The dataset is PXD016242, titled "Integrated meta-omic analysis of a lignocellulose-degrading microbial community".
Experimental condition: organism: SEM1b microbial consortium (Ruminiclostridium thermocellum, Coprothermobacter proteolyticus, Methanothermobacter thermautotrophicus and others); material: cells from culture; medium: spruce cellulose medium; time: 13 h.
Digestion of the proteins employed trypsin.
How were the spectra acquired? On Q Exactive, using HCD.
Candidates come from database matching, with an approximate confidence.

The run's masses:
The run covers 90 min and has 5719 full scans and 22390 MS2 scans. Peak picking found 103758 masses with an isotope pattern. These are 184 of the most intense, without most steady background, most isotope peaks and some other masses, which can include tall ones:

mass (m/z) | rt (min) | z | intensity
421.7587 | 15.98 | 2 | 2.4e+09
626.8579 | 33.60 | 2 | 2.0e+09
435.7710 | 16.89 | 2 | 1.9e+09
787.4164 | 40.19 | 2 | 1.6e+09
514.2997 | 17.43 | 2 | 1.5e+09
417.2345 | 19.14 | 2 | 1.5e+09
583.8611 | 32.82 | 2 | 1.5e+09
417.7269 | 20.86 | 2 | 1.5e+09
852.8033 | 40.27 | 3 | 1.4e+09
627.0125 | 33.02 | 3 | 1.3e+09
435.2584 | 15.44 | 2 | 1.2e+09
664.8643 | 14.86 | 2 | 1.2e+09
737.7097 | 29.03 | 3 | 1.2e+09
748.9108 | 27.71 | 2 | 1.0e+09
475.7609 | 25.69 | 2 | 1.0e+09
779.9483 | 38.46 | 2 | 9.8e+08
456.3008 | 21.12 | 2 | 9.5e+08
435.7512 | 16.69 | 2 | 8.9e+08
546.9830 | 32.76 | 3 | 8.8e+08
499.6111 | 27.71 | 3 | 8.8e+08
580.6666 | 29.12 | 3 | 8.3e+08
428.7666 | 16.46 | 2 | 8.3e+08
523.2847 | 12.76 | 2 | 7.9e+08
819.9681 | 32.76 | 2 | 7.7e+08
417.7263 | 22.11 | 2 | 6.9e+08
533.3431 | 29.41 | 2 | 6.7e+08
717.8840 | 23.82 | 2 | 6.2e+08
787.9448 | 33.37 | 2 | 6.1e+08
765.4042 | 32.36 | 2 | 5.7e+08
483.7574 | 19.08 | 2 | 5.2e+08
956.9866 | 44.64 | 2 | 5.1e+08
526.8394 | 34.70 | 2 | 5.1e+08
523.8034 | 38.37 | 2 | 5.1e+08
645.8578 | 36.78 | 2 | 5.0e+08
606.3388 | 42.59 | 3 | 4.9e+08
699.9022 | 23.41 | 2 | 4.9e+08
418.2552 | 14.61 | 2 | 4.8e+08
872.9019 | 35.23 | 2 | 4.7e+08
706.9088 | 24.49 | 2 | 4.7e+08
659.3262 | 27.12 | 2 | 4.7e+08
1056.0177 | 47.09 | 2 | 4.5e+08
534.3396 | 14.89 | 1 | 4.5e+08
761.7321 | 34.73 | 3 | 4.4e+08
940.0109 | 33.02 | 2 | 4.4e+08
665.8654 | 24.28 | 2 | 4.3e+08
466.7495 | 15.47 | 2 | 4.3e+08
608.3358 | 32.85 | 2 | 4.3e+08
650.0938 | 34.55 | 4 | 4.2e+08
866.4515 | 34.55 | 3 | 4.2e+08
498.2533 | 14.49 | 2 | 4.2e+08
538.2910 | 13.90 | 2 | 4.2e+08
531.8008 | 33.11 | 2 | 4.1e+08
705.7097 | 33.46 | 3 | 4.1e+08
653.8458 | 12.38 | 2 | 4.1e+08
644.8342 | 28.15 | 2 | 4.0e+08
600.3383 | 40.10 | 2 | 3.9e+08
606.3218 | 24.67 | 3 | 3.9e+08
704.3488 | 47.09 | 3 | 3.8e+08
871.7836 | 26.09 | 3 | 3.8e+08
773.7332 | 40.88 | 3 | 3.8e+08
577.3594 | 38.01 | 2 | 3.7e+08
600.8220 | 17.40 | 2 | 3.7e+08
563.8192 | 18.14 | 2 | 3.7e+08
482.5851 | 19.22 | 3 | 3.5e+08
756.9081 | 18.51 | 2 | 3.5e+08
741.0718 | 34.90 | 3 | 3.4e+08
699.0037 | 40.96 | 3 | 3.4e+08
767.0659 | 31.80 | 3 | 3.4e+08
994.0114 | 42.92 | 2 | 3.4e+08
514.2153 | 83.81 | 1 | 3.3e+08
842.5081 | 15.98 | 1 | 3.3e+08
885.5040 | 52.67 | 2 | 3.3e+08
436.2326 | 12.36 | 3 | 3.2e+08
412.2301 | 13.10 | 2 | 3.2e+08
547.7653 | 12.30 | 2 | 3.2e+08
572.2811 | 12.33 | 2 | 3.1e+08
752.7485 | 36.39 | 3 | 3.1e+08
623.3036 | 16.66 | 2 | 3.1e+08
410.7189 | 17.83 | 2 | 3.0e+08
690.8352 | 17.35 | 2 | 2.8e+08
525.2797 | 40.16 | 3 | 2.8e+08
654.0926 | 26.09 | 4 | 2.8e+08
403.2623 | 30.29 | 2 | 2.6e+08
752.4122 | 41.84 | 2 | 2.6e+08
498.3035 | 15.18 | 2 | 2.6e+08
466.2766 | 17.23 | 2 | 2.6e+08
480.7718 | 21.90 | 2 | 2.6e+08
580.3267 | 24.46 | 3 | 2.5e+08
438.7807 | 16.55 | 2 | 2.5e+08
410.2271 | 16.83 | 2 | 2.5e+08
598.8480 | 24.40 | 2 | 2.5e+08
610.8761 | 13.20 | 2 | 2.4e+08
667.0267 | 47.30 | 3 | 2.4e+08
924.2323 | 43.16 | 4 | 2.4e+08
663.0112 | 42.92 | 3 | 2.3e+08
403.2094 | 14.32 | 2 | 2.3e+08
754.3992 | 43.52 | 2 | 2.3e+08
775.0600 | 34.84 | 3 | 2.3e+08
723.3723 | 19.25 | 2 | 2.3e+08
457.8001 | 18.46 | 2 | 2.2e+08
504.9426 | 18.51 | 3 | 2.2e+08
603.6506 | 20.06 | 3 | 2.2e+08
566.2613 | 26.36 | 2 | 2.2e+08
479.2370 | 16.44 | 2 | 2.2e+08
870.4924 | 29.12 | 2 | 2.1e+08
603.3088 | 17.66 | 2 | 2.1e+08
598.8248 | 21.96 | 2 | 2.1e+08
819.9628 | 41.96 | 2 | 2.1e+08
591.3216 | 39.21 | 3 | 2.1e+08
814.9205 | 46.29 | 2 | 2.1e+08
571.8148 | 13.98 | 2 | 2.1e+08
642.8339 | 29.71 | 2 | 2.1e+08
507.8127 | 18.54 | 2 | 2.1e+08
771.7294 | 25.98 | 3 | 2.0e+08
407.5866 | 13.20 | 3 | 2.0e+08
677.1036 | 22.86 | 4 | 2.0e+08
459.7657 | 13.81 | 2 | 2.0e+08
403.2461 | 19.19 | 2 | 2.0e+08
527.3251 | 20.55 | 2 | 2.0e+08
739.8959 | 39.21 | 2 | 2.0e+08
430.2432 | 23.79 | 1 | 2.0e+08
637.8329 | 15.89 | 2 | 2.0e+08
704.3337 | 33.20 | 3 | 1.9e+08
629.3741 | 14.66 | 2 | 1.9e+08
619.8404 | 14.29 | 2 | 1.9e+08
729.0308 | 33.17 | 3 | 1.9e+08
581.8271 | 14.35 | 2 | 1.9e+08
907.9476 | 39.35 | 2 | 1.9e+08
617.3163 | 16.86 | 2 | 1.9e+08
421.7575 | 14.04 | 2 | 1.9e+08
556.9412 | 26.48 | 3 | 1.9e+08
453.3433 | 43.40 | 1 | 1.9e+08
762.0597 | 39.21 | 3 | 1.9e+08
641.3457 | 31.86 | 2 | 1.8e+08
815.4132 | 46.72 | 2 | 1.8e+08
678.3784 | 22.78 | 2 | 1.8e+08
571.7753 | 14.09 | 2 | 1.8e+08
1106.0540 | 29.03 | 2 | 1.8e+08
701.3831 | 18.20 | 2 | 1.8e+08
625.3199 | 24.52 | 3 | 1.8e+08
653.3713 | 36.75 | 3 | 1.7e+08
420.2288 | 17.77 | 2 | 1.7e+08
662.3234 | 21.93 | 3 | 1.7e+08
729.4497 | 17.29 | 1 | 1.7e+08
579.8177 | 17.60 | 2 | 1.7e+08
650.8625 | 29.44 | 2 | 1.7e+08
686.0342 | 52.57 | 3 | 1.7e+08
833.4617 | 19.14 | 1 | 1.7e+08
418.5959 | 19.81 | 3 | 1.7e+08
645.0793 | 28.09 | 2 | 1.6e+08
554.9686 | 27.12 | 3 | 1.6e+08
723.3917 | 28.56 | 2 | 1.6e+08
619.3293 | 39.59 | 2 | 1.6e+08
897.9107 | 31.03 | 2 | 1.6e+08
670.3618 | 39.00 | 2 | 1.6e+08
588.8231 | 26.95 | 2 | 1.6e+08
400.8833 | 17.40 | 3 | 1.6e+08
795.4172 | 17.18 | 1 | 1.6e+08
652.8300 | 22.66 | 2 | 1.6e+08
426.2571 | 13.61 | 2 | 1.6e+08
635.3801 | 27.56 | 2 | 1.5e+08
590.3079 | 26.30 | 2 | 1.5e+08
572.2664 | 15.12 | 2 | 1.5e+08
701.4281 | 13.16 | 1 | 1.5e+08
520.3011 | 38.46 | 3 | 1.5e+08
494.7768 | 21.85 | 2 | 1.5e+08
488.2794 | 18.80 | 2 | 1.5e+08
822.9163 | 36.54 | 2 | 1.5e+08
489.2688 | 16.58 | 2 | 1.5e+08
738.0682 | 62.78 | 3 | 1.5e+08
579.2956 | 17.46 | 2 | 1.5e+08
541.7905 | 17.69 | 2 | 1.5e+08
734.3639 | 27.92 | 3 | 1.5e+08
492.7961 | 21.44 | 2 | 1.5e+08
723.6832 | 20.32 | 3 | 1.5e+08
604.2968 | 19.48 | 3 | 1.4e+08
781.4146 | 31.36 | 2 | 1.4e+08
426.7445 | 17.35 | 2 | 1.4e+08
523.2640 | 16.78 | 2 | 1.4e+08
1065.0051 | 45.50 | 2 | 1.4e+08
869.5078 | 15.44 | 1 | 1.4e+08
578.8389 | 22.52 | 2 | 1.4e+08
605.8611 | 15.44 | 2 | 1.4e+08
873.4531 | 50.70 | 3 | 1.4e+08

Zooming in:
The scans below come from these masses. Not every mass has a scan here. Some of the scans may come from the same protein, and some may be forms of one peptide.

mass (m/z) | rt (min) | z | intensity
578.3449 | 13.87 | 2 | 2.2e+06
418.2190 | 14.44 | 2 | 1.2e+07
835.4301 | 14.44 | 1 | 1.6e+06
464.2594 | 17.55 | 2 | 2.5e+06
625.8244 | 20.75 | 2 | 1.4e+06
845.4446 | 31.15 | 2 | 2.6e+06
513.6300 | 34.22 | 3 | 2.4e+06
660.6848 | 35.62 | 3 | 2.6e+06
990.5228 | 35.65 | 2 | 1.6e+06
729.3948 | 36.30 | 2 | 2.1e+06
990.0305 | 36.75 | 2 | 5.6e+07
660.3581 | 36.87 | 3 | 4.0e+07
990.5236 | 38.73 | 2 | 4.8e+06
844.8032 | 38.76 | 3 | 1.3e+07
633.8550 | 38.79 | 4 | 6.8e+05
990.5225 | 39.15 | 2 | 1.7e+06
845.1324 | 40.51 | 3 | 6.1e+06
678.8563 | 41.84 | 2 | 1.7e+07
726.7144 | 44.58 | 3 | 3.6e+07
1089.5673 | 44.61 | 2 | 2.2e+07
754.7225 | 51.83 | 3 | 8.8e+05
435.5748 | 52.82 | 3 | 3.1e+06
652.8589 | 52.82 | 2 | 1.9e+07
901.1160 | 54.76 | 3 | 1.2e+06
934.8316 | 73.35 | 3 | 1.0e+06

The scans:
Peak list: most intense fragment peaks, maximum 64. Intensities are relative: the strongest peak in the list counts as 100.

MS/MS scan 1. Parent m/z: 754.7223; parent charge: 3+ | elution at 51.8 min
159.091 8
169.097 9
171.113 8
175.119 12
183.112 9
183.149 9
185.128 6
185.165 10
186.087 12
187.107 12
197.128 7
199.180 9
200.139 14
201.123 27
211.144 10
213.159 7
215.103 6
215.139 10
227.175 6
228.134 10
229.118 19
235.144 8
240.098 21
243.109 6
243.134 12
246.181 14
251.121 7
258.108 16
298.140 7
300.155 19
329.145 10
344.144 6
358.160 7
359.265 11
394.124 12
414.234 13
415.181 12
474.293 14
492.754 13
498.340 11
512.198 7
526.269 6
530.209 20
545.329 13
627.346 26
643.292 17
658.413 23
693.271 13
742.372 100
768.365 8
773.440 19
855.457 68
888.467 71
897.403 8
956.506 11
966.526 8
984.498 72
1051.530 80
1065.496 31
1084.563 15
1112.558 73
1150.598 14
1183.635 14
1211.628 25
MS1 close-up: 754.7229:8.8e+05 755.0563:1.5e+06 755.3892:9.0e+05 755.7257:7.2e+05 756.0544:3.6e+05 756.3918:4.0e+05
Candidate peptides: not identified

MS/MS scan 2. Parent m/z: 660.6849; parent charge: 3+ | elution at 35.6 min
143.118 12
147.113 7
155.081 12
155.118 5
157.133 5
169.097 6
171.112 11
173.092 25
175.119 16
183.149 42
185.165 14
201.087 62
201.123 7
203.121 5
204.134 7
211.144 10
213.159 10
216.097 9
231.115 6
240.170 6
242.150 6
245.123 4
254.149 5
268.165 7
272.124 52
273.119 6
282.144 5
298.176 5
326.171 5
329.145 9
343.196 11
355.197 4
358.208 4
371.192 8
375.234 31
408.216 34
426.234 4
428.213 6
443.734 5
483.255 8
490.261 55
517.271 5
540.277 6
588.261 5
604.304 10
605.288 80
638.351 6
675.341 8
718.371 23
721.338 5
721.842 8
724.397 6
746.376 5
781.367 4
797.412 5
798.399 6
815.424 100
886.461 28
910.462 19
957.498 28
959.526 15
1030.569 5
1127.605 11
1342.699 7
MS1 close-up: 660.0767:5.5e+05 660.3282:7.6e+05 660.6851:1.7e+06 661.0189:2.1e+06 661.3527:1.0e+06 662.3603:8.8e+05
Candidate peptides:
1. AEAVGPISQGLAAPIN(deam)DLSR [secure]
Protein: Phosphate acetyltransferase (pta, F4LVK8, Tepidanaerobacter acetatoxydans)
Fragment assignments:
mz,ion
175.119,y1 +R
375.234,y3 +LS
490.261,y4 +D
605.288,y5 +N(deam)
718.371,y6 +I
815.424,y7 +P
408.216,y7++
886.461,y8 +A
443.734,y8++
957.498,y9 +A
1127.605,y11 +GL
1342.699,y13 +SQ
201.087,b2 +AE
272.124,b3 +A
371.192,b4 +V
428.213,b5 +G
638.351,b7 +PI
910.462,b10 +SQG
245.123,y2-NH3
358.208,y3-NH3
588.261,y5-NH3
797.412,y7-H2O
798.399,y7-NH3
173.092,a2
343.196,a4
143.118,AV-CO internal
155.081,GP internal
169.097,AP internal
171.112,AV internal
183.149,PI-CO internal
201.123,IS internal
211.144,PI internal
216.097,SQ internal
242.150,GLA internal
254.149,VGP internal
268.165,GPI internal
273.119,SQG internal
298.176,PIS internal
326.171,PIN(deam) internal
355.197,GPIS internal
426.234,PISQ internal
483.255,PISQG internal

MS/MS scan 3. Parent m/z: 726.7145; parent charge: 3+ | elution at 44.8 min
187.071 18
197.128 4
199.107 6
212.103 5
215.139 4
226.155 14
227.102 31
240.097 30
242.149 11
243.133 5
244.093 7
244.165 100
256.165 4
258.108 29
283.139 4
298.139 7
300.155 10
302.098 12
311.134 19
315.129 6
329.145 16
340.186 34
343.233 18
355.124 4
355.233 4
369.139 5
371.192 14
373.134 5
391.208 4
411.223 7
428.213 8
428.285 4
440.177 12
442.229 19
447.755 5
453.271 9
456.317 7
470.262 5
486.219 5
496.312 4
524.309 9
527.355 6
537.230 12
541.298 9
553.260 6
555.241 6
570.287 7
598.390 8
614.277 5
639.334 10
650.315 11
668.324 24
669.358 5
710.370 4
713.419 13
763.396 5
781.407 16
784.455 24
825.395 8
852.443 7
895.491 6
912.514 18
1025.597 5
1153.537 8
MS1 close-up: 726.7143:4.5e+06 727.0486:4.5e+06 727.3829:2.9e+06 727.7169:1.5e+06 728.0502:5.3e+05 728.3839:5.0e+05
Candidate peptides:
1. QQAPNLLSDGELQADAALVPK [probable]
Protein: Phosphate acetyltransferase (pta, F4LVK8, Tepidanaerobacter acetatoxydans)
Fragment assignments:
mz,ion
244.165,y2 +PK
343.233,y3 +V
456.317,y4 +L
527.355,y5 +A
598.390,y6 +A
713.419,y7 +D
784.455,y8 +A
912.514,y9 +Q
1025.597,y10 +L
1153.537,b11
226.155,y2-H2O
895.491,y9-NH3
447.755,y9-H2O++
240.097,b2-NH3
311.134,b3-NH3
256.165,AAL internal
258.108,ADA internal
283.139,APN internal
300.155,GEL internal
302.098,DGE internal
315.129,QAD internal
329.145,ADAA internal
355.233,AALV internal
371.192,ELQ internal
428.213,GELQ internal
442.229,ELQA internal

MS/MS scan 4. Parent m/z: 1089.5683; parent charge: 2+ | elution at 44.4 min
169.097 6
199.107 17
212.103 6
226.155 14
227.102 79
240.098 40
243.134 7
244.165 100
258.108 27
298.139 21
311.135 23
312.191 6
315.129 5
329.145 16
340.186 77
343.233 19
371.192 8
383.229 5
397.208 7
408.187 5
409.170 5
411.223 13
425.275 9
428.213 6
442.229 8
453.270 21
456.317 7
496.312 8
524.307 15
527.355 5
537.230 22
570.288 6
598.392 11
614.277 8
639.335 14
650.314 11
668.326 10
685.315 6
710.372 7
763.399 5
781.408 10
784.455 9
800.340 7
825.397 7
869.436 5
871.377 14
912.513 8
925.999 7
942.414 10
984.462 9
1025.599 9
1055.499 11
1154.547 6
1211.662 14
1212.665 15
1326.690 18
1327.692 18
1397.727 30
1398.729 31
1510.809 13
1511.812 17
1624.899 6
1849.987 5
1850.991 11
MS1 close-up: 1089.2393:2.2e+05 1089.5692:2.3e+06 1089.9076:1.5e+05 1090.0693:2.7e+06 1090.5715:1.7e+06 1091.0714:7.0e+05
Same neutral mass as scan 3, in a different charge state and at about the same time. Shared peaks include scan 3's y2, y3, y4, y5, y6, y8, y9 and y10.
Candidate peptides:
1. QQAPNLLSDGELQADAALVPK [probable]
Protein: Phosphate acetyltransferase (pta, F4LVK8, Tepidanaerobacter acetatoxydans)
Fragment assignments:
mz,ion
244.165,y2 +PK
343.233,y3 +V
456.317,y4 +L
527.355,y5 +A
598.392,y6 +A
784.455,y8 +AD
912.513,y9 +Q
1025.599,y10 +L
1211.662,y12 +GE
1326.690,y13 +D
1850.991,y18
925.999,y18++
226.155,y2-H2O
240.098,b2-NH3
311.135,b3-NH3
408.187,b4-NH3
258.108,ADA internal
315.129,QAD internal
329.145,ADAA internal
371.192,ELQ internal
428.213,GELQ internal
442.229,ELQA internal
1212.665,y12 iso1
1327.692,y13 iso1

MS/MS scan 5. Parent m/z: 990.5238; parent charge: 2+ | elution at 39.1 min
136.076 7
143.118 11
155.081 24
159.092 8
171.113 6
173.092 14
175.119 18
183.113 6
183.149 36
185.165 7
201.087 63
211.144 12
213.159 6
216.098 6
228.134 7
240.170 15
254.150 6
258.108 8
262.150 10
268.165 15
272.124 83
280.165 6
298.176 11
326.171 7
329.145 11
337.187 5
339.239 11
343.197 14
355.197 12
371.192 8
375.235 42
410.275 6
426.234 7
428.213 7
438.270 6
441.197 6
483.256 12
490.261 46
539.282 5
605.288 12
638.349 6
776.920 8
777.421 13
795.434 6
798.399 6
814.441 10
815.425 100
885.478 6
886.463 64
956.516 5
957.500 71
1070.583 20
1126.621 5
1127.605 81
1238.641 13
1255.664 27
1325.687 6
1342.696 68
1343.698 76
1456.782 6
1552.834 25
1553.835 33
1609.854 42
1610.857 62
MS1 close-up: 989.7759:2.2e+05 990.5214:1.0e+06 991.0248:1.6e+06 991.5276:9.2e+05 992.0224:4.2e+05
The same neutral mass as scan 2, at another charge, but 3 min later. Recurring here: that scan's y3, y4, y5, y7, y8, y9, y11 and y13.
Candidate peptides:
1. AEAVGPISQGLAAPIN(deam)DLSR [secure]
Protein: Phosphate acetyltransferase (pta, F4LVK8, Tepidanaerobacter acetatoxydans)
Fragment assignments:
mz,ion
175.119,y1 +R
262.150,y2 +S
375.235,y3 +L
490.261,y4 +D
605.288,y5 +N(deam)
815.425,y7 +PI
886.463,y8 +A
957.500,y9 +A
1070.583,y10 +L
1127.605,y11 +G
1255.664,y12 +Q
1342.696,y13 +S
1552.834,y15 +PI
776.920,y15++
1609.854,y16 +G
201.087,b2 +AE
272.124,b3 +A
371.192,b4 +V
428.213,b5 +G
638.349,b7 +PI
798.399,y7-NH3
1238.641,y12-NH3
173.092,a2
343.197,a4
143.118,AV-CO internal
155.081,GP internal
171.113,AV internal
183.149,PI-CO internal
211.144,PI internal
216.098,SQ internal
228.134,AVG internal
254.150,VGP internal
268.165,GPI internal
280.165,PIS-H2O internal
298.176,PIS internal
326.171,PIN(deam) internal
355.197,GPIS internal
426.234,PISQ internal
441.197,PIN(deam)D internal
483.256,PISQG internal
777.421,y15++ iso1
1343.698,y13 iso1
1553.835,y15 iso1
1610.857,y16 iso1

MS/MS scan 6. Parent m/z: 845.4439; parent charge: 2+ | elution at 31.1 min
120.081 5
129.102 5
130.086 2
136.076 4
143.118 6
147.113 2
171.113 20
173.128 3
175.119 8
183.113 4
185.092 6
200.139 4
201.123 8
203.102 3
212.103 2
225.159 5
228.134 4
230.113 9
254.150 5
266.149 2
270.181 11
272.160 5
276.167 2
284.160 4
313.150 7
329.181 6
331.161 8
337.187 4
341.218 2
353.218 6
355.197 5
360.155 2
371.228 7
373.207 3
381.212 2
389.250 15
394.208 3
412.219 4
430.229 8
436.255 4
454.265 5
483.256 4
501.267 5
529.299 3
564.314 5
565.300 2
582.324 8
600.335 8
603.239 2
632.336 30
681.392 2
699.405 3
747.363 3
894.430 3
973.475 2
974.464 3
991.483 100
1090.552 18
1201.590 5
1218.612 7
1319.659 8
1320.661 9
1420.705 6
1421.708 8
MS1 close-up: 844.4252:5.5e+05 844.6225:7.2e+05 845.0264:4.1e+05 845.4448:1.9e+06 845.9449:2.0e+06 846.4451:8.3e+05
Candidate peptides: no peptide assigned

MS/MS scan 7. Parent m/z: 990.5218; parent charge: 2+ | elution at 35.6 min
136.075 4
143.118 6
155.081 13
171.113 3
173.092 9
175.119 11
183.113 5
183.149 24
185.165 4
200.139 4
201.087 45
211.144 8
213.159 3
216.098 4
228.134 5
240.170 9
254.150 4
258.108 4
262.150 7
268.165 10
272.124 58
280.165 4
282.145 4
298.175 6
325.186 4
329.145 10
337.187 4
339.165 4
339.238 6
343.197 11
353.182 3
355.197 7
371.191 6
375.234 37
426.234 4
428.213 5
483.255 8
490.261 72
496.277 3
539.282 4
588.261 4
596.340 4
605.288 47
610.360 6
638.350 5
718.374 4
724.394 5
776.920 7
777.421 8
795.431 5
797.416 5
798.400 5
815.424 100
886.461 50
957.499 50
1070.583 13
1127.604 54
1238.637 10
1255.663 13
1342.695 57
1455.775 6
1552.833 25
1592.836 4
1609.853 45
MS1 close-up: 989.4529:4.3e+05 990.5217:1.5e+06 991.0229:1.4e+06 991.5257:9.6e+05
Same neutral mass as scan 2, at another charge and at about the same time. Recurring here: that scan's y4, y5, y6, y7, y8, y9, y11 and y13.
Candidate peptides:
1. AEAVGPISQGLAAPIN(deam)DLSR [secure]
Protein: Phosphate acetyltransferase (pta, F4LVK8, Tepidanaerobacter acetatoxydans)
Fragment assignments:
mz,ion
175.119,y1 +R
262.150,y2 +S
375.234,y3 +L
490.261,y4 +D
605.288,y5 +N(deam)
718.374,y6 +I
815.424,y7 +P
886.461,y8 +A
957.499,y9 +A
1070.583,y10 +L
1127.604,y11 +G
1255.663,y12 +Q
1342.695,y13 +S
1455.775,y14 +I
1552.833,y15 +P
776.920,y15++
1609.853,y16 +G
201.087,b2 +AE
272.124,b3 +A
371.191,b4 +V
428.213,b5 +G
638.350,b7 +PI
588.261,y5-NH3
797.416,y7-H2O
798.400,y7-NH3
1238.637,y12-NH3
1592.836,y16-NH3
353.182,b4-H2O
173.092,a2
343.197,a4
143.118,AV-CO internal
155.081,GP internal
171.113,AV internal
183.149,PI-CO internal
211.144,PI internal
216.098,SQ internal
228.134,AVG internal
254.150,VGP internal
268.165,GPI internal
280.165,PIS-H2O internal
298.175,PIS internal
325.186,AVGP internal
355.197,GPIS internal
426.234,PISQ internal
483.255,PISQG internal
596.340,PISQGL internal
777.421,y15++ iso1

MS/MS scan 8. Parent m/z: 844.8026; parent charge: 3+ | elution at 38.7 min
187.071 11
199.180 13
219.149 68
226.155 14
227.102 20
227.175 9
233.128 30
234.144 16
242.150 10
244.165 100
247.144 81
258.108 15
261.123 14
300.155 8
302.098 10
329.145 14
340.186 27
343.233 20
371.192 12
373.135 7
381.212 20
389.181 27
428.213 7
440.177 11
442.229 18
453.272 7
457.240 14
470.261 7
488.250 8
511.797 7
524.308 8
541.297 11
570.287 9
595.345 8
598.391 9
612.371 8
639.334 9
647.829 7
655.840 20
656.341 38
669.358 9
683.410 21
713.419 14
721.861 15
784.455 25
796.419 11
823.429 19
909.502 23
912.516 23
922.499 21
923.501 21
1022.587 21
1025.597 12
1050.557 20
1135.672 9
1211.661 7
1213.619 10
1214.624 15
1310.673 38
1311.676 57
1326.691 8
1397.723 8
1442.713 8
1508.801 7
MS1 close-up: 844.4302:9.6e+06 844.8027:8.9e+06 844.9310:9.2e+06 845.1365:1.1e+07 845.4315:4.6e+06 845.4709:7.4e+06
Compared with scan 4, the neutral mass is about 354.26 Da heavier. The peaks in common include that scan's y2, y3, y6, y8, y9, y10, y12 and y13.
Candidate peptides:
1. ILKQQAPNLLSDGELQADAALVPK [probable]
Protein: Phosphate acetyltransferase (pta, F4LVK8, Tepidanaerobacter acetatoxydans)
Fragment assignments:
mz,ion
244.165,y2 +PK
343.233,y3 +V
598.391,y6 +AAL
713.419,y7 +D
784.455,y8 +A
912.516,y9 +Q
1025.597,y10 +L
1211.661,y12 +GE
1326.691,y13 +D
227.175,b2 +IL
226.155,y2-H2O
1508.801,y15-H2O
595.345,b11-NH3++
199.180,a2
258.108,ADA internal
300.155,GEL internal
302.098,DGE internal
329.145,ADAA internal
371.192,ELQ internal
428.213,GELQ internal
442.229,ELQA internal

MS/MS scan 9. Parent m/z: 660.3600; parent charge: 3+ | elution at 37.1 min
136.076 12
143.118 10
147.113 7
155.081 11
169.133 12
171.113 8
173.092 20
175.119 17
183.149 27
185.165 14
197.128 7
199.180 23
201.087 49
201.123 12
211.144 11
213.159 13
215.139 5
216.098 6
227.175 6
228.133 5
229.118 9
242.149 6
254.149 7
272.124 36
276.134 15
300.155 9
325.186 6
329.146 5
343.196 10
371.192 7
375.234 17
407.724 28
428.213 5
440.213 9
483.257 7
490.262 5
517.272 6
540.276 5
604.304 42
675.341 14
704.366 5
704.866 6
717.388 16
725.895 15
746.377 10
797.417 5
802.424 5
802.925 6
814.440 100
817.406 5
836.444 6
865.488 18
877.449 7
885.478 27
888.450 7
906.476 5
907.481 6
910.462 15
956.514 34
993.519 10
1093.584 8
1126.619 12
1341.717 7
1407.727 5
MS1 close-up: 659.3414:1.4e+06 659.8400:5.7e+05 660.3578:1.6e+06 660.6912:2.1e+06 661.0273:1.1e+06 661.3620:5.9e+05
Relative to scan 7, the neutral mass is about 0.97 Da lighter. Shared peaks include that scan's b2, b3, b4, b5, y1, y3 and y4. Moved by the same mass: that scan's y5 to 604.304, y6 to 717.388, y7 to 814.440, y8 to 885.478, y9 to 956.514.
Candidate peptides:
1. AEAVGPISQGLAAPINDLSR [secure]
Protein: Phosphate acetyltransferase (pta, F4LVK8, Tepidanaerobacter acetatoxydans)
Fragment assignments:
mz,ion
175.119,y1 +R
375.234,y3 +LS
490.262,y4 +D
604.304,y5 +N
717.388,y6 +I
814.440,y7 +P
407.724,y7++
885.478,y8 +A
956.514,y9 +A
1126.619,y11 +GL
1341.717,y13 +SQ
201.087,b2 +AE
272.124,b3 +A
371.192,b4 +V
428.213,b5 +G
910.462,b10
797.417,y7-NH3
173.092,a2
343.196,a4
143.118,AV-CO internal
155.081,GP internal
171.113,AV internal
183.149,PI-CO internal
201.123,IS internal
211.144,PI internal
216.098,SQ internal
228.133,IN internal
229.118,DL internal
242.149,GLA internal
254.149,VGP internal
300.155,EAV internal
325.186,PIN internal
440.213,PIND internal
483.257,PISQG internal

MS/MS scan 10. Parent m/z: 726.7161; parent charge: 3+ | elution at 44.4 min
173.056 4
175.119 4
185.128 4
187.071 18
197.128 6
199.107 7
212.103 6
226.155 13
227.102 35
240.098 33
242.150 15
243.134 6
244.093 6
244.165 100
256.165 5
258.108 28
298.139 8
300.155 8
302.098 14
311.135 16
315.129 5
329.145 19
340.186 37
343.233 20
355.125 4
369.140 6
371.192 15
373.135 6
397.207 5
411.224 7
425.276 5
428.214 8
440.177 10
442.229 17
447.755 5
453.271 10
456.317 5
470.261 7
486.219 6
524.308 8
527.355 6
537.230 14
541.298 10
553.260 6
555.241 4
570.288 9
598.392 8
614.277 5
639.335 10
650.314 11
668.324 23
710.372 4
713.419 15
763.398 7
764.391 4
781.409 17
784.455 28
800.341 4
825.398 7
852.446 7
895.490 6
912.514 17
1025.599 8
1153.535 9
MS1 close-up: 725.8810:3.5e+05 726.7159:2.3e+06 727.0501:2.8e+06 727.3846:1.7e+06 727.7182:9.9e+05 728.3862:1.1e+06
The same neutral mass as scan 4, at another charge and at about the same time. Shared peaks include that scan's y2, y3, y4, y5, y6, y8, y9 and y10.
Candidate peptides:
1. QQAPNLLSDGELQADAALVPK [secure]
Protein: Phosphate acetyltransferase (pta, F4LVK8, Tepidanaerobacter acetatoxydans)
Fragment assignments:
mz,ion
244.165,y2 +PK
343.233,y3 +V
456.317,y4 +L
527.355,y5 +A
598.392,y6 +A
713.419,y7 +D
784.455,y8 +A
912.514,y9 +Q
1025.599,y10 +L
226.155,y2-H2O
895.490,y9-NH3
447.755,y9-H2O++
240.098,b2-NH3
311.135,b3-NH3
256.165,AAL internal
258.108,ADA internal
300.155,GEL internal
302.098,DGE internal
315.129,QAD internal
329.145,ADAA internal
371.192,ELQ internal
428.214,GELQ internal
442.229,ELQA internal

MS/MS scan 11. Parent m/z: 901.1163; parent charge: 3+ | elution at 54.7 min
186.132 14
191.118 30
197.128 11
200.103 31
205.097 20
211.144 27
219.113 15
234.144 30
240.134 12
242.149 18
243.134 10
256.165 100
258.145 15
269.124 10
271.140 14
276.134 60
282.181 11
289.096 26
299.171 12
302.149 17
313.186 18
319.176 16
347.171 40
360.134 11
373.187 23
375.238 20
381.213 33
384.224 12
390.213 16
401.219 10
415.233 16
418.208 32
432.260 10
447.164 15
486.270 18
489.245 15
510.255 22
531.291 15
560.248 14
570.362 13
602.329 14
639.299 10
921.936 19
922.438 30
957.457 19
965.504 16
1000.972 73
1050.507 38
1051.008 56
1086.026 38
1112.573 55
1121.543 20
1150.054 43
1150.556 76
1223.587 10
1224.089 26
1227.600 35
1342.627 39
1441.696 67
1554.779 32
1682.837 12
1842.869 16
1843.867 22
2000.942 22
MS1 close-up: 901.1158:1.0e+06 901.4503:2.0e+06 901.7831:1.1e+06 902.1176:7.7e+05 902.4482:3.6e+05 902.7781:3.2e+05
Candidate peptides:
1. LAAFGAAVSAC(cam)QIVDDFGRLEEFSK [secure]
Protein: 1-phosphofructokinase (pfkB, B5Y738, Coprothermobacter proteolyticus)
Fragment assignments:
mz,ion
234.144,y2 +SK
381.213,y3 +F
510.255,y4 +E
639.299,y5 +E
965.504,y8 +GRL
1112.573,y9 +F
1227.600,y10 +D
1342.627,y11 +D
1441.696,y12 +V
1554.779,y13 +I
1682.837,y14 +Q
1842.869,y15 +C(cam)
921.936,y15++
957.457,y16++ +A
2000.942,y17 +S
1000.972,y17++
1050.507,y18++ +V
1086.026,y19++ +A
1121.543,y20++ +A
1150.054,y21++ +G
1223.587,y22++ +F
256.165,b3 +LAA
531.291,b6 +FGA
602.329,b7 +A
191.118,AF-CO internal
200.103,GAA internal
205.097,FG internal
219.113,AF internal
240.134,AVS-H2O internal
242.149,QI internal
243.134,LE internal
258.145,AVS internal
276.134,AFG internal
289.096,C(cam)Q internal
299.171,GAAV internal
347.171,AAFG internal
360.134,AC(cam)Q internal
447.164,SAC(cam)Q internal
922.438,y15++ iso1
1051.008,y18++ iso1
1150.556,y21++ iso1
1224.089,y22++ iso1
1843.867,y15 iso1

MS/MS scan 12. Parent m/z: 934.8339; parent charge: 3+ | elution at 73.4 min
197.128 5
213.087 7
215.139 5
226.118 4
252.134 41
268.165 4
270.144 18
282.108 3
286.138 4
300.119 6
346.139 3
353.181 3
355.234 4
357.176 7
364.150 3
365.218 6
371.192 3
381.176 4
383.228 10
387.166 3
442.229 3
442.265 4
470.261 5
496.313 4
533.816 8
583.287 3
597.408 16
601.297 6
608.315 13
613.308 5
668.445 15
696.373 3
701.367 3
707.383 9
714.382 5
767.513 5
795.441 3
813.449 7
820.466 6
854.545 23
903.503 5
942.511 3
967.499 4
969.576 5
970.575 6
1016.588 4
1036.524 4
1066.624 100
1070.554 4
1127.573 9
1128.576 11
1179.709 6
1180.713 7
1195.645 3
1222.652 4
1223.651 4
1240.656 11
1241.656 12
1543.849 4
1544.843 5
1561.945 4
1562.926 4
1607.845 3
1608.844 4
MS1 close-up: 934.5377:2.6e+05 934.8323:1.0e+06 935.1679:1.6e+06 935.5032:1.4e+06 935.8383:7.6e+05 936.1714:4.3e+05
Candidate peptides:
1. AIDGLITNFHLPESTLLM(ox)LVSAFAGR [probable]
Protein: S-adenosylmethionine:tRNA ribosyltransferase-isomerase (queA, L7VRV4, Thermoclostridium stercorarium)
Fragment assignments:
mz,ion
608.315,y6
707.383,y7 +V
820.466,y8 +L
967.499,y9 +M(ox)
1607.845,y15
1223.651,y22++
357.176,b4
470.261,b5 +L
1195.645,b11
903.503,y9-CH4SO
1016.588,y10-CH4SO
1543.849,y15-CH4SO
1241.656,b23-H2O++
442.265,a5
1544.843,y15-CH4SO iso1
1608.844,y15 iso1

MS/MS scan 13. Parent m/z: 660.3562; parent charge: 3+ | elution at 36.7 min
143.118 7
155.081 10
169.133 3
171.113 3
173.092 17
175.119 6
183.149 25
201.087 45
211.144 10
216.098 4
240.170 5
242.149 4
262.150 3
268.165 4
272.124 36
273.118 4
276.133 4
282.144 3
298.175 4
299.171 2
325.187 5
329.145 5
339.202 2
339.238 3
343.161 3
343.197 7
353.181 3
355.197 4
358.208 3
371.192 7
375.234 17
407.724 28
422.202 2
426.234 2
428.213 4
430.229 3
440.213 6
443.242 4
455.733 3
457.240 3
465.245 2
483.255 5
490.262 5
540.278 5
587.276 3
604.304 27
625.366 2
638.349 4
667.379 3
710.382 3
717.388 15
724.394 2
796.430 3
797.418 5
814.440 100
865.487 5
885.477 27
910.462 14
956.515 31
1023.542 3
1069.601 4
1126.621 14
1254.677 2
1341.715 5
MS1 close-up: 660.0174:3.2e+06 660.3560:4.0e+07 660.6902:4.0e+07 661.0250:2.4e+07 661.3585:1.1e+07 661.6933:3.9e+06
Same precursor as scan 9 and at about the same time. Shared peaks include that scan's y5, y6, y7, y7++, y8, y9, y11 and y13.
Candidate peptides:
1. AEAVGPISQGLAAPINDLSR [secure]
Protein: Phosphate acetyltransferase (pta, F4LVK8, Tepidanaerobacter acetatoxydans)
Fragment assignments:
mz,ion
175.119,y1 +R
262.150,y2 +S
375.234,y3 +L
490.262,y4 +D
604.304,y5 +N
717.388,y6 +I
814.440,y7 +P
407.724,y7++
885.477,y8 +A
443.242,y8++
956.515,y9 +A
1069.601,y10 +L
1126.621,y11 +G
1254.677,y12 +Q
1341.715,y13 +S
201.087,b2 +AE
272.124,b3 +A
371.192,b4 +V
428.213,b5 +G
638.349,b7 +PI
910.462,b10 +SQG
1023.542,b11 +L
358.208,y3-NH3
587.276,y5-NH3
796.430,y7-H2O
797.418,y7-NH3
353.181,b4-H2O
173.092,a2
343.197,a4
143.118,AV-CO internal
155.081,GP internal
171.113,AV internal
183.149,PI-CO internal
211.144,PI internal
216.098,SQ internal
242.149,GLA internal
268.165,GPI internal
273.118,SQG internal
298.175,PIS internal
299.171,QGL internal
325.187,PIN internal
343.161,IND internal
355.197,GPIS internal
426.234,PISQ internal
440.213,PIND internal
483.255,PISQG internal

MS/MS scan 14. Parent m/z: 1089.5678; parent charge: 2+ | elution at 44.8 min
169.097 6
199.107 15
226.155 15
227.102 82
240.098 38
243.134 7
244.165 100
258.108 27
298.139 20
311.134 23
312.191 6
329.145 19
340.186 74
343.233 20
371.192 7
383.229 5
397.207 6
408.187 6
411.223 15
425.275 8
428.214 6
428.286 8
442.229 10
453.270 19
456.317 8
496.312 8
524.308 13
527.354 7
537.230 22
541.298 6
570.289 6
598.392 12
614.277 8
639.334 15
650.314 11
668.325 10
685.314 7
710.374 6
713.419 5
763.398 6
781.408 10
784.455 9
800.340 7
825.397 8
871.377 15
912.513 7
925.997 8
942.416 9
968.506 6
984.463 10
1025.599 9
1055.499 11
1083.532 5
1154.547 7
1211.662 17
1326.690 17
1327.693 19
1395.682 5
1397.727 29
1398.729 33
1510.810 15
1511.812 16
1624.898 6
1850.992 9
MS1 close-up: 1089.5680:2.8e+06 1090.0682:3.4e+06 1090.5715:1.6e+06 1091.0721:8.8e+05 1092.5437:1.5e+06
The same neutral mass as scan 3, at another charge and at about the same time. Shared peaks include scan 3's y3, y4, y5, y6, y7, y8, y9 and y10.
Candidate peptides:
1. QQAPNLLSDGELQADAALVPK [probable]
Protein: Phosphate acetyltransferase (pta, F4LVK8, Tepidanaerobacter acetatoxydans)
Fragment assignments:
mz,ion
244.165,y2 +PK
343.233,y3 +V
456.317,y4 +L
527.354,y5 +A
598.392,y6 +A
713.419,y7 +D
784.455,y8 +A
912.513,y9 +Q
1025.599,y10 +L
1211.662,y12 +GE
1326.690,y13 +D
1850.992,y18
925.997,y18++
226.155,y2-H2O
240.098,b2-NH3
311.134,b3-NH3
408.187,b4-NH3
258.108,ADA internal
329.145,ADAA internal
371.192,ELQ internal
428.214,GELQ internal
442.229,ELQA internal
1327.693,y13 iso1

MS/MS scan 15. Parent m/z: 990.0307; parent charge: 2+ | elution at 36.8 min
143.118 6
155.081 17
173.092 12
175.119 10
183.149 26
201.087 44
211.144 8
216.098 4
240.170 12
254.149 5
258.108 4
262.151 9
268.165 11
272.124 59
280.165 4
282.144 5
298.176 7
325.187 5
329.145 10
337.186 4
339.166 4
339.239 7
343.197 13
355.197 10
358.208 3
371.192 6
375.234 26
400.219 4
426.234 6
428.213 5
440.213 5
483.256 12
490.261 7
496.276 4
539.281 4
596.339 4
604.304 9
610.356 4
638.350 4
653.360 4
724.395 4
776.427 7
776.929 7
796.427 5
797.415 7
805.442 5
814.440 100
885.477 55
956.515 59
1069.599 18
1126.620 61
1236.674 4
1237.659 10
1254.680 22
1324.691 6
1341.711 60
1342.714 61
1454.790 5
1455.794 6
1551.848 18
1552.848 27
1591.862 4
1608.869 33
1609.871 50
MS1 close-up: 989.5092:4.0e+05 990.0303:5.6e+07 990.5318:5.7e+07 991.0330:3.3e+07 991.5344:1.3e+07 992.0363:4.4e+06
The same neutral mass as scan 13, at another charge and at about the same time. The peaks in common include scan 13's y5, y7, y8, y9, y10, y11, y12 and y13.
Candidate peptides:
1. AEAVGPISQGLAAPINDLSR [secure]
Protein: Phosphate acetyltransferase (pta, F4LVK8, Tepidanaerobacter acetatoxydans)
Fragment assignments:
mz,ion
175.119,y1 +R
262.151,y2 +S
375.234,y3 +L
490.261,y4 +D
604.304,y5 +N
814.440,y7 +PI
885.477,y8 +A
956.515,y9 +A
1069.599,y10 +L
1126.620,y11 +G
1254.680,y12 +Q
1341.711,y13 +S
1454.790,y14 +I
1551.848,y15 +P
776.427,y15++
1608.869,y16 +G
201.087,b2 +AE
272.124,b3 +A
371.192,b4 +V
428.213,b5 +G
638.350,b7 +PI
358.208,y3-NH3
796.427,y7-H2O
797.415,y7-NH3
1236.674,y12-H2O
1237.659,y12-NH3
1324.691,y13-NH3
173.092,a2
343.197,a4
400.219,a5
610.356,a7
155.081,GP internal
183.149,PI-CO internal
211.144,PI internal
216.098,SQ internal
254.149,VGP internal
268.165,GPI internal
280.165,PIS-H2O internal
298.176,PIS internal
325.187,PIN internal
355.197,GPIS internal
426.234,PISQ internal
440.213,PIND internal
483.256,PISQG internal
596.339,PISQGL internal
776.929,y15++ iso1
1342.714,y13 iso1
1455.794,y14 iso1
1552.848,y15 iso1
1609.871,y16 iso1

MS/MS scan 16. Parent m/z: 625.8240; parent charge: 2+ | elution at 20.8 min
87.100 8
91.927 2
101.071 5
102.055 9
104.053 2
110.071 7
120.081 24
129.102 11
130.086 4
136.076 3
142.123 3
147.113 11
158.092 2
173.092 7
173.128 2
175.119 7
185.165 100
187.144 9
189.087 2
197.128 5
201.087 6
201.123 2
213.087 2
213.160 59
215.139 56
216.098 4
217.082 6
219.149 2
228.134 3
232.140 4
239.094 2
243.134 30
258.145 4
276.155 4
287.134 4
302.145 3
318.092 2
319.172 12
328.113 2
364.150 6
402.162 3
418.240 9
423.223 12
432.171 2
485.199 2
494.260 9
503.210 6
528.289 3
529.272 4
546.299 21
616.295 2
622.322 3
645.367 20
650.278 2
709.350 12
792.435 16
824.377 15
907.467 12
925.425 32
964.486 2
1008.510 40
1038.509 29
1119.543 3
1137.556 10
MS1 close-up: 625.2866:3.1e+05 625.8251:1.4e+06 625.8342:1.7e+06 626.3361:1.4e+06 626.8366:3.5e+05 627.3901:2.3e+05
Candidate peptides:
1. IETDFVQVSGR [secure]
Protein: 1-phosphofructokinase (pfkB, B5Y738, Coprothermobacter proteolyticus)
Fragment assignments:
mz,ion
175.119,y1 +R
232.140,y2 +G
319.172,y3 +S
418.240,y4 +V
546.299,y5 +Q
645.367,y6 +V
792.435,y7 +F
907.467,y8 +D
1008.510,y9 +T
1137.556,y10 +E
243.134,b2 +IE
158.092,y1-NH3
302.145,y3-NH3
528.289,y5-H2O
529.272,y5-NH3
1119.543,y10-H2O
215.139,a2
364.150,TDF internal
101.071,imm. Q
102.055,imm. E
120.081,imm. F

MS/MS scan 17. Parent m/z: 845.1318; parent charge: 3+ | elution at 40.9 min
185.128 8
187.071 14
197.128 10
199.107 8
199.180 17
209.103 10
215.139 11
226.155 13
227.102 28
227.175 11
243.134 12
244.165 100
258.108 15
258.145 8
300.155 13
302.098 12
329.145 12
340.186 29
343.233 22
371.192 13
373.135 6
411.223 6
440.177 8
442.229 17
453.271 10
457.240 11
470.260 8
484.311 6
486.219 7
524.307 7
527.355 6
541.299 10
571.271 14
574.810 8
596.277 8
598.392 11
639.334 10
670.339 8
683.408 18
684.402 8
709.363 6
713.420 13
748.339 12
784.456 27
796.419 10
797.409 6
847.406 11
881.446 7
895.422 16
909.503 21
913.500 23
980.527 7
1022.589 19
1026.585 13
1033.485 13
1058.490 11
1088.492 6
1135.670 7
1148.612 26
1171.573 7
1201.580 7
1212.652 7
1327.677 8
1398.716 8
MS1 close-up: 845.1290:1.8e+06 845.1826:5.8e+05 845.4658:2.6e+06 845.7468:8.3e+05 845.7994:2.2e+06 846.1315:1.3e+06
Compared with scan 8, this peptide measures about 0.99 Da heavier. Shared peaks include scan 8's b2, y2, y3, y6, y7 and y8. Shifted by that mass: scan 8's y9 to 913.500, y10 to 1026.585, y12 to 1212.652, y13 to 1327.677.
Candidate peptides:
1. ILKQQAPNLLSDGELQ(deam)ADAALVPK [probable]
Protein: Phosphate acetyltransferase (pta, F4LVK8, Tepidanaerobacter acetatoxydans)
Fragment assignments:
mz,ion
244.165,y2 +PK
343.233,y3 +V
527.355,y5 +AL
598.392,y6 +A
713.420,y7 +D
784.456,y8 +A
913.500,y9 +Q(deam)
1026.585,y10 +L
1212.652,y12 +GE
1327.677,y13 +D
227.175,b2 +IL
226.155,y2-H2O
199.180,a2
258.108,ADA internal
300.155,GEL internal
302.098,DGE internal
329.145,ADAA internal
371.192,DAAL internal

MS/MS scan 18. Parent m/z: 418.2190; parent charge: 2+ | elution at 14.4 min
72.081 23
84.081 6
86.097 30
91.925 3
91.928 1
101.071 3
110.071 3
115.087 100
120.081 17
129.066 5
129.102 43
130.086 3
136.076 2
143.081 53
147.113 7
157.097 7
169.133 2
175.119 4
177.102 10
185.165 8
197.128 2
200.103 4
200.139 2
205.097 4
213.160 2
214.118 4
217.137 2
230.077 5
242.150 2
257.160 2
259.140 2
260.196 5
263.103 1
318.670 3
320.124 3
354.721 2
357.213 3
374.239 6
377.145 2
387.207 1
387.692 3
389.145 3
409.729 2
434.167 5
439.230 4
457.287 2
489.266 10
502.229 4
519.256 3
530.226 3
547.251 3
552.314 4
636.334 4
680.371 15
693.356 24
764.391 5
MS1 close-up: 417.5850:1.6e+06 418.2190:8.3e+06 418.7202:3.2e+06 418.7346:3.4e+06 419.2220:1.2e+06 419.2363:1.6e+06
Candidate peptides:
1. AAGFDNLK [secure]
Protein: Phosphoserine aminotransferase (serC, F4LS98, Tepidanaerobacter acetatoxydans)
Fragment assignments:
mz,ion
147.113,y1 +K
260.196,y2 +L
374.239,y3 +N
489.266,y4 +D
636.334,y5 +F
318.670,y5++
693.356,y6 +G
764.391,y7 +A
143.081,b2 +AA
200.103,b3 +G
129.102,y1-H2O
130.086,y1-NH3
357.213,y3-NH3
115.087,a2
101.071,AG-CO internal
129.066,AG internal
177.102,GF-CO internal
205.097,GF internal
230.077,DN internal
263.103,FD internal
320.124,GFD internal
377.145,FDN internal
434.167,GFDN internal
84.081,imm. K-NH3
86.097,imm. L/I
120.081,imm. F

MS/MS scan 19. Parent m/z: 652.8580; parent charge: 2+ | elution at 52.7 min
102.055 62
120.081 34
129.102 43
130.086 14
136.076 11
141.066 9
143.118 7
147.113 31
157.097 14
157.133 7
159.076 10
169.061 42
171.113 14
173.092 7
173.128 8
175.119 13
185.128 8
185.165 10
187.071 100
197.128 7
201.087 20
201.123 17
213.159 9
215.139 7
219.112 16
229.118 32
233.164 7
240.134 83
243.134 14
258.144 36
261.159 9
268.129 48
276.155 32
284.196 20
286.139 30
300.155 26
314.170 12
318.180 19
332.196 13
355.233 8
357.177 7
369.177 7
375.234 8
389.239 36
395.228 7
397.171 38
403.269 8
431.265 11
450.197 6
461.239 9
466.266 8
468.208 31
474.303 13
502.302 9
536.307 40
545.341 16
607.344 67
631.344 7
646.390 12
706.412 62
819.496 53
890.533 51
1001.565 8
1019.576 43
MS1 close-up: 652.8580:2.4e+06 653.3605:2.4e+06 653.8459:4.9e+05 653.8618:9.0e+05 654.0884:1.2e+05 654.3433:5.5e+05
Candidate peptides:
1. EGVEALVAFLEK [secure]
Protein: Phosphoserine aminotransferase (serC, F4LS98, Tepidanaerobacter acetatoxydans)
Fragment assignments:
mz,ion
147.113,y1 +K
276.155,y2 +E
389.239,y3 +L
536.307,y4 +F
607.344,y5 +A
706.412,y6 +V
819.496,y7 +L
890.533,y8 +A
1019.576,y9 +E
187.071,b2 +EG
286.139,b3 +V
129.102,y1-H2O
130.086,y1-NH3
1001.565,y9-H2O
169.061,b2-H2O
268.129,b3-H2O
397.171,b4-H2O
468.208,b5-H2O
102.055,a1
159.076,a2
258.144,a3
143.118,VA-CO internal
157.097,GV internal
157.133,AL-CO internal
171.113,VA internal
173.092,EA-CO internal
185.128,AL internal
185.165,LV-CO internal
201.087,EA internal
201.123,VE-CO internal
213.159,LV internal
215.139,LE-CO internal
219.112,AF internal
229.118,VE internal
233.164,FL-CO internal
243.134,LE internal
261.159,FL internal
284.196,ALV internal
300.155,VEA internal
314.170,EAL internal
318.180,VAF internal
332.196,AFL internal
355.233,ALVA internal
357.177,GVEA internal
431.265,LVAF internal
461.239,AFLE internal
120.081,imm. F

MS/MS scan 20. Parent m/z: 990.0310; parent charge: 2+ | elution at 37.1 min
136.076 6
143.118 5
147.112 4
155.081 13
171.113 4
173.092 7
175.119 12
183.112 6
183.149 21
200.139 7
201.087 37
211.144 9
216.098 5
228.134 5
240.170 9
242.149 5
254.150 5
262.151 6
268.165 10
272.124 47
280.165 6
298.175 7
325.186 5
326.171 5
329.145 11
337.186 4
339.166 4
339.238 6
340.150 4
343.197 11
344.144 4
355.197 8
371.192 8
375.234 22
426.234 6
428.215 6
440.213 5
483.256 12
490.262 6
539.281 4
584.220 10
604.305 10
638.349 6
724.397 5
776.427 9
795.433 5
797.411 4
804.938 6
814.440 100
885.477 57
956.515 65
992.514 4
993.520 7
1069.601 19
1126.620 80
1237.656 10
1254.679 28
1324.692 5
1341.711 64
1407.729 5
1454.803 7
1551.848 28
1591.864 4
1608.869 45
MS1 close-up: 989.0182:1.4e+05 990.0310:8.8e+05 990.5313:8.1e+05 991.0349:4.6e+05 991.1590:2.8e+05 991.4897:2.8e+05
The same precursor as scan 15 and at about the same time. Recurring here: that scan's y10, y11, y12, y13, y14, y15, y15++ and y16.
Candidate peptides:
1. AEAVGPISQGLAAPINDLSR [secure]
Protein: Phosphate acetyltransferase (pta, F4LVK8, Tepidanaerobacter acetatoxydans)
Fragment assignments:
mz,ion
175.119,y1 +R
262.151,y2 +S
375.234,y3 +L
490.262,y4 +D
604.305,y5 +N
814.440,y7 +PI
885.477,y8 +A
956.515,y9 +A
1069.601,y10 +L
1126.620,y11 +G
1254.679,y12 +Q
1341.711,y13 +S
1454.803,y14 +I
1551.848,y15 +P
776.427,y15++
1608.869,y16 +G
804.938,y16++
201.087,b2 +AE
272.124,b3 +A
371.192,b4 +V
428.215,b5 +G
638.349,b7 +PI
797.411,y7-NH3
1237.656,y12-NH3
1324.692,y13-NH3
173.092,a2
343.197,a4
143.118,AV-CO internal
155.081,GP internal
171.113,AV internal
183.149,PI-CO internal
200.139,IN-CO internal
211.144,PI internal
216.098,SQ internal
228.134,IN internal
242.149,GLA internal
254.150,VGP internal
268.165,GPI internal
280.165,PIS-H2O internal
298.175,PIS internal
325.186,PIN internal
355.197,GPIS internal
426.234,PISQ internal
440.213,PIND internal
483.256,PISQG internal

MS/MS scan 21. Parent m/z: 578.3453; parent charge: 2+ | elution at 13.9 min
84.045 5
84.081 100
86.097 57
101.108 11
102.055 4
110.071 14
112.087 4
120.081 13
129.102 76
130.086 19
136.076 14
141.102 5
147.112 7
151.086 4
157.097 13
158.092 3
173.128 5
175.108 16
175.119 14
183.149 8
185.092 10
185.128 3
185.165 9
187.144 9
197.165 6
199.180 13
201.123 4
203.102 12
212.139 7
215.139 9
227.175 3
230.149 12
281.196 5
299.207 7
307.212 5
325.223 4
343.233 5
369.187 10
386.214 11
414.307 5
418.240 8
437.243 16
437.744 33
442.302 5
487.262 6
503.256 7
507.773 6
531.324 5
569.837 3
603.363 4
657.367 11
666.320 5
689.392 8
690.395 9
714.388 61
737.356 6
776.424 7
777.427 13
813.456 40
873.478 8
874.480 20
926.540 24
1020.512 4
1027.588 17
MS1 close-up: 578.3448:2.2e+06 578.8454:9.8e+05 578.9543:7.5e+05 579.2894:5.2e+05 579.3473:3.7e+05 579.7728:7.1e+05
Candidate peptides:
1. KTLVEYFKK [outside chance]
2. KTVLEYFKK [outside chance]
The order of two neighbouring residues is in doubt.
Fragment assignments under the best match:
mz,ion
147.112,y1 +K
714.388,y5
813.456,y6 +V
926.540,y7 +L
1027.588,y8 +T
230.149,b2 +KT
343.233,b3 +L
442.302,b4 +V
129.102,y1-H2O
130.086,y1-NH3
212.139,b2-H2O
325.223,b3-H2O
101.108,a1
414.307,a4
569.837,precursor-NH3++
84.045,imm. E-H2O
84.081,imm. K-NH3
86.097,imm. L/I
102.055,imm. E
120.081,imm. F
136.076,imm. Y

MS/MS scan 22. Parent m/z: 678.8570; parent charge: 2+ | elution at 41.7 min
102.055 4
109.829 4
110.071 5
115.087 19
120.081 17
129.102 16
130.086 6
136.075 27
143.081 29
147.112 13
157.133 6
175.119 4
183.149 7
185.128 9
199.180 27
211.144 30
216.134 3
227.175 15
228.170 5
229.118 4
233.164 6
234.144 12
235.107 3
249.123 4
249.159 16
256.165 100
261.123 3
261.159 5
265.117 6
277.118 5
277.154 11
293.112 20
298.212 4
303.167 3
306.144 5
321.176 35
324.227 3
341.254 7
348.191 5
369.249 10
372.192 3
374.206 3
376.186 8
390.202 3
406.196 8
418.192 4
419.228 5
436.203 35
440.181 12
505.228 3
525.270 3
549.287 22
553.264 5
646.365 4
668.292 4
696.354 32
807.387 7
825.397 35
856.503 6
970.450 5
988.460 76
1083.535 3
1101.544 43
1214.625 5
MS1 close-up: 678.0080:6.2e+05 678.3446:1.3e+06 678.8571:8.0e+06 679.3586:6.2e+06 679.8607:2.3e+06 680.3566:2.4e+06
Candidate peptides: no peptide assigned

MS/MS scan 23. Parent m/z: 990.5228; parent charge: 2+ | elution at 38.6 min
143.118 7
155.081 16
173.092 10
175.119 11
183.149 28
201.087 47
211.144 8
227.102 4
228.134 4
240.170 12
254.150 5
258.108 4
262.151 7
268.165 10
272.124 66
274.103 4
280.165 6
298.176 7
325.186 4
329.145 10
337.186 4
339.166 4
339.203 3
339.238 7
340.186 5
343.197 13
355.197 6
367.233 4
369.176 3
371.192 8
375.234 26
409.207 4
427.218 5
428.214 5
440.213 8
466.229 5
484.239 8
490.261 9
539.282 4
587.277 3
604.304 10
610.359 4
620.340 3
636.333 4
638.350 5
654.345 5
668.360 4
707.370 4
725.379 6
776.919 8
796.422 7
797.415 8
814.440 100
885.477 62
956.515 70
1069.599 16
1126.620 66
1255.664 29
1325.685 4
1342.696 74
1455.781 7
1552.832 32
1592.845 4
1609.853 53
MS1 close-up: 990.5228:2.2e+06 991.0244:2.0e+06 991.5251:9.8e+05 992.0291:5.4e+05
The same neutral mass as scan 2, in a different charge state, but 3 min later. A modification may sit on another residue here, which would move the fragments between the two sites. Shared peaks include that scan's b3, b4, b5, b7, y1, y3, y4 and y13.
Candidate peptides:
1. AEAVGPISQ(deam)GLAAPINDLSR [secure]
Protein: Phosphate acetyltransferase (pta, F4LVK8, Tepidanaerobacter acetatoxydans)
Fragment assignments:
mz,ion
175.119,y1 +R
262.151,y2 +S
375.234,y3 +L
490.261,y4 +D
604.304,y5 +N
814.440,y7 +PI
885.477,y8 +A
956.515,y9 +A
1069.599,y10 +L
1126.620,y11 +G
1255.664,y12 +Q(deam)
1342.696,y13 +S
1455.781,y14 +I
1552.832,y15 +P
776.919,y15++
1609.853,y16 +G
201.087,b2 +AE
272.124,b3 +A
371.192,b4 +V
428.214,b5 +G
638.350,b7 +PI
725.379,b8 +S
587.277,y5-NH3
796.422,y7-H2O
797.415,y7-NH3
620.340,b7-H2O
707.370,b8-H2O
173.092,a2
343.197,a4
610.359,a7
155.081,GP internal
183.149,PI-CO internal
211.144,PI internal
228.134,IN internal
254.150,VGP internal
268.165,GPI internal
274.103,SQ(deam)G internal
280.165,PIS-H2O internal
298.176,PIS internal
325.186,PIN internal
355.197,GPIS internal
367.233,VGPI internal
427.218,PISQ(deam) internal
440.213,PIND internal
484.239,PISQ(deam)G internal

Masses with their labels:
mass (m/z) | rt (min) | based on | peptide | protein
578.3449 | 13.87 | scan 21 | KTLVEYFKK (only a guess) | -
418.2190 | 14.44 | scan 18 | AAGFDNLK | serC
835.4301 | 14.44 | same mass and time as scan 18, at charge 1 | AAGFDNLK | serC
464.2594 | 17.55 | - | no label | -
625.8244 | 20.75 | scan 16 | IETDFVQVSGR | pfkB
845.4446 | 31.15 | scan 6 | no label | -
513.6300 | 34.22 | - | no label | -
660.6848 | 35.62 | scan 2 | AEAVGPISQGLAAPIN(deam)DLSR | pta
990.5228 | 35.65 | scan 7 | AEAVGPISQGLAAPIN(deam)DLSR | pta
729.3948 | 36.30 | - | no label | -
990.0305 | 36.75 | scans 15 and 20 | AEAVGPISQGLAAPINDLSR | pta
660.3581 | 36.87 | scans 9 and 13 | AEAVGPISQGLAAPINDLSR | pta
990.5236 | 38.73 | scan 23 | AEAVGPISQ(deam)GLAAPINDLSR | pta
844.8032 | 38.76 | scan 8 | ILKQQAPNLLSDGELQADAALVPK | pta
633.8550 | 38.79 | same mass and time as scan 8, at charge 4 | ILKQQAPNLLSDGELQADAALVPK | pta
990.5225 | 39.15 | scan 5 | AEAVGPISQGLAAPIN(deam)DLSR | pta
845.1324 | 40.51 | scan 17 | ILKQQAPNLLSDGELQ(deam)ADAALVPK | pta
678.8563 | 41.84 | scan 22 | no label | -
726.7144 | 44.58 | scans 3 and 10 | QQAPNLLSDGELQADAALVPK | pta
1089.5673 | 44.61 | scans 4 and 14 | QQAPNLLSDGELQADAALVPK | pta
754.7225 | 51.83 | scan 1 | no label | -
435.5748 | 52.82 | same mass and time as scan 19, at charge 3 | EGVEALVAFLEK | serC
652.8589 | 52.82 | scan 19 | EGVEALVAFLEK | serC
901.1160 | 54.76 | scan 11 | LAAFGAAVSAC(cam)QIVDDFGRLEEFSK | pfkB
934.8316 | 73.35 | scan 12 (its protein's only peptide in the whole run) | AIDGLITNFHLPESTLLM(ox)LVSAFAGR | queA (rests on one peptide)

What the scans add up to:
- Scans 2, 3, 4, 5, 7, 8, 9, 10, 13, 14, 15, 17, 20 and 23: 3 peptides of Phosphate acetyltransferase (pta, F4LVK8, Tepidanaerobacter acetatoxydans). These scans cover residues 228-251 and 290-309 of its 328 residues.
- Scans 11 and 16: 2 peptides of 1-phosphofructokinase (pfkB, B5Y738, Coprothermobacter proteolyticus). These scans cover residues 78-88 and 275-299 of its 307 residues.
- Scans 18 and 19: 2 peptides of Phosphoserine aminotransferase (serC, F4LS98, Tepidanaerobacter acetatoxydans). These scans cover residues 319-326 and 345-356 of its 363 residues.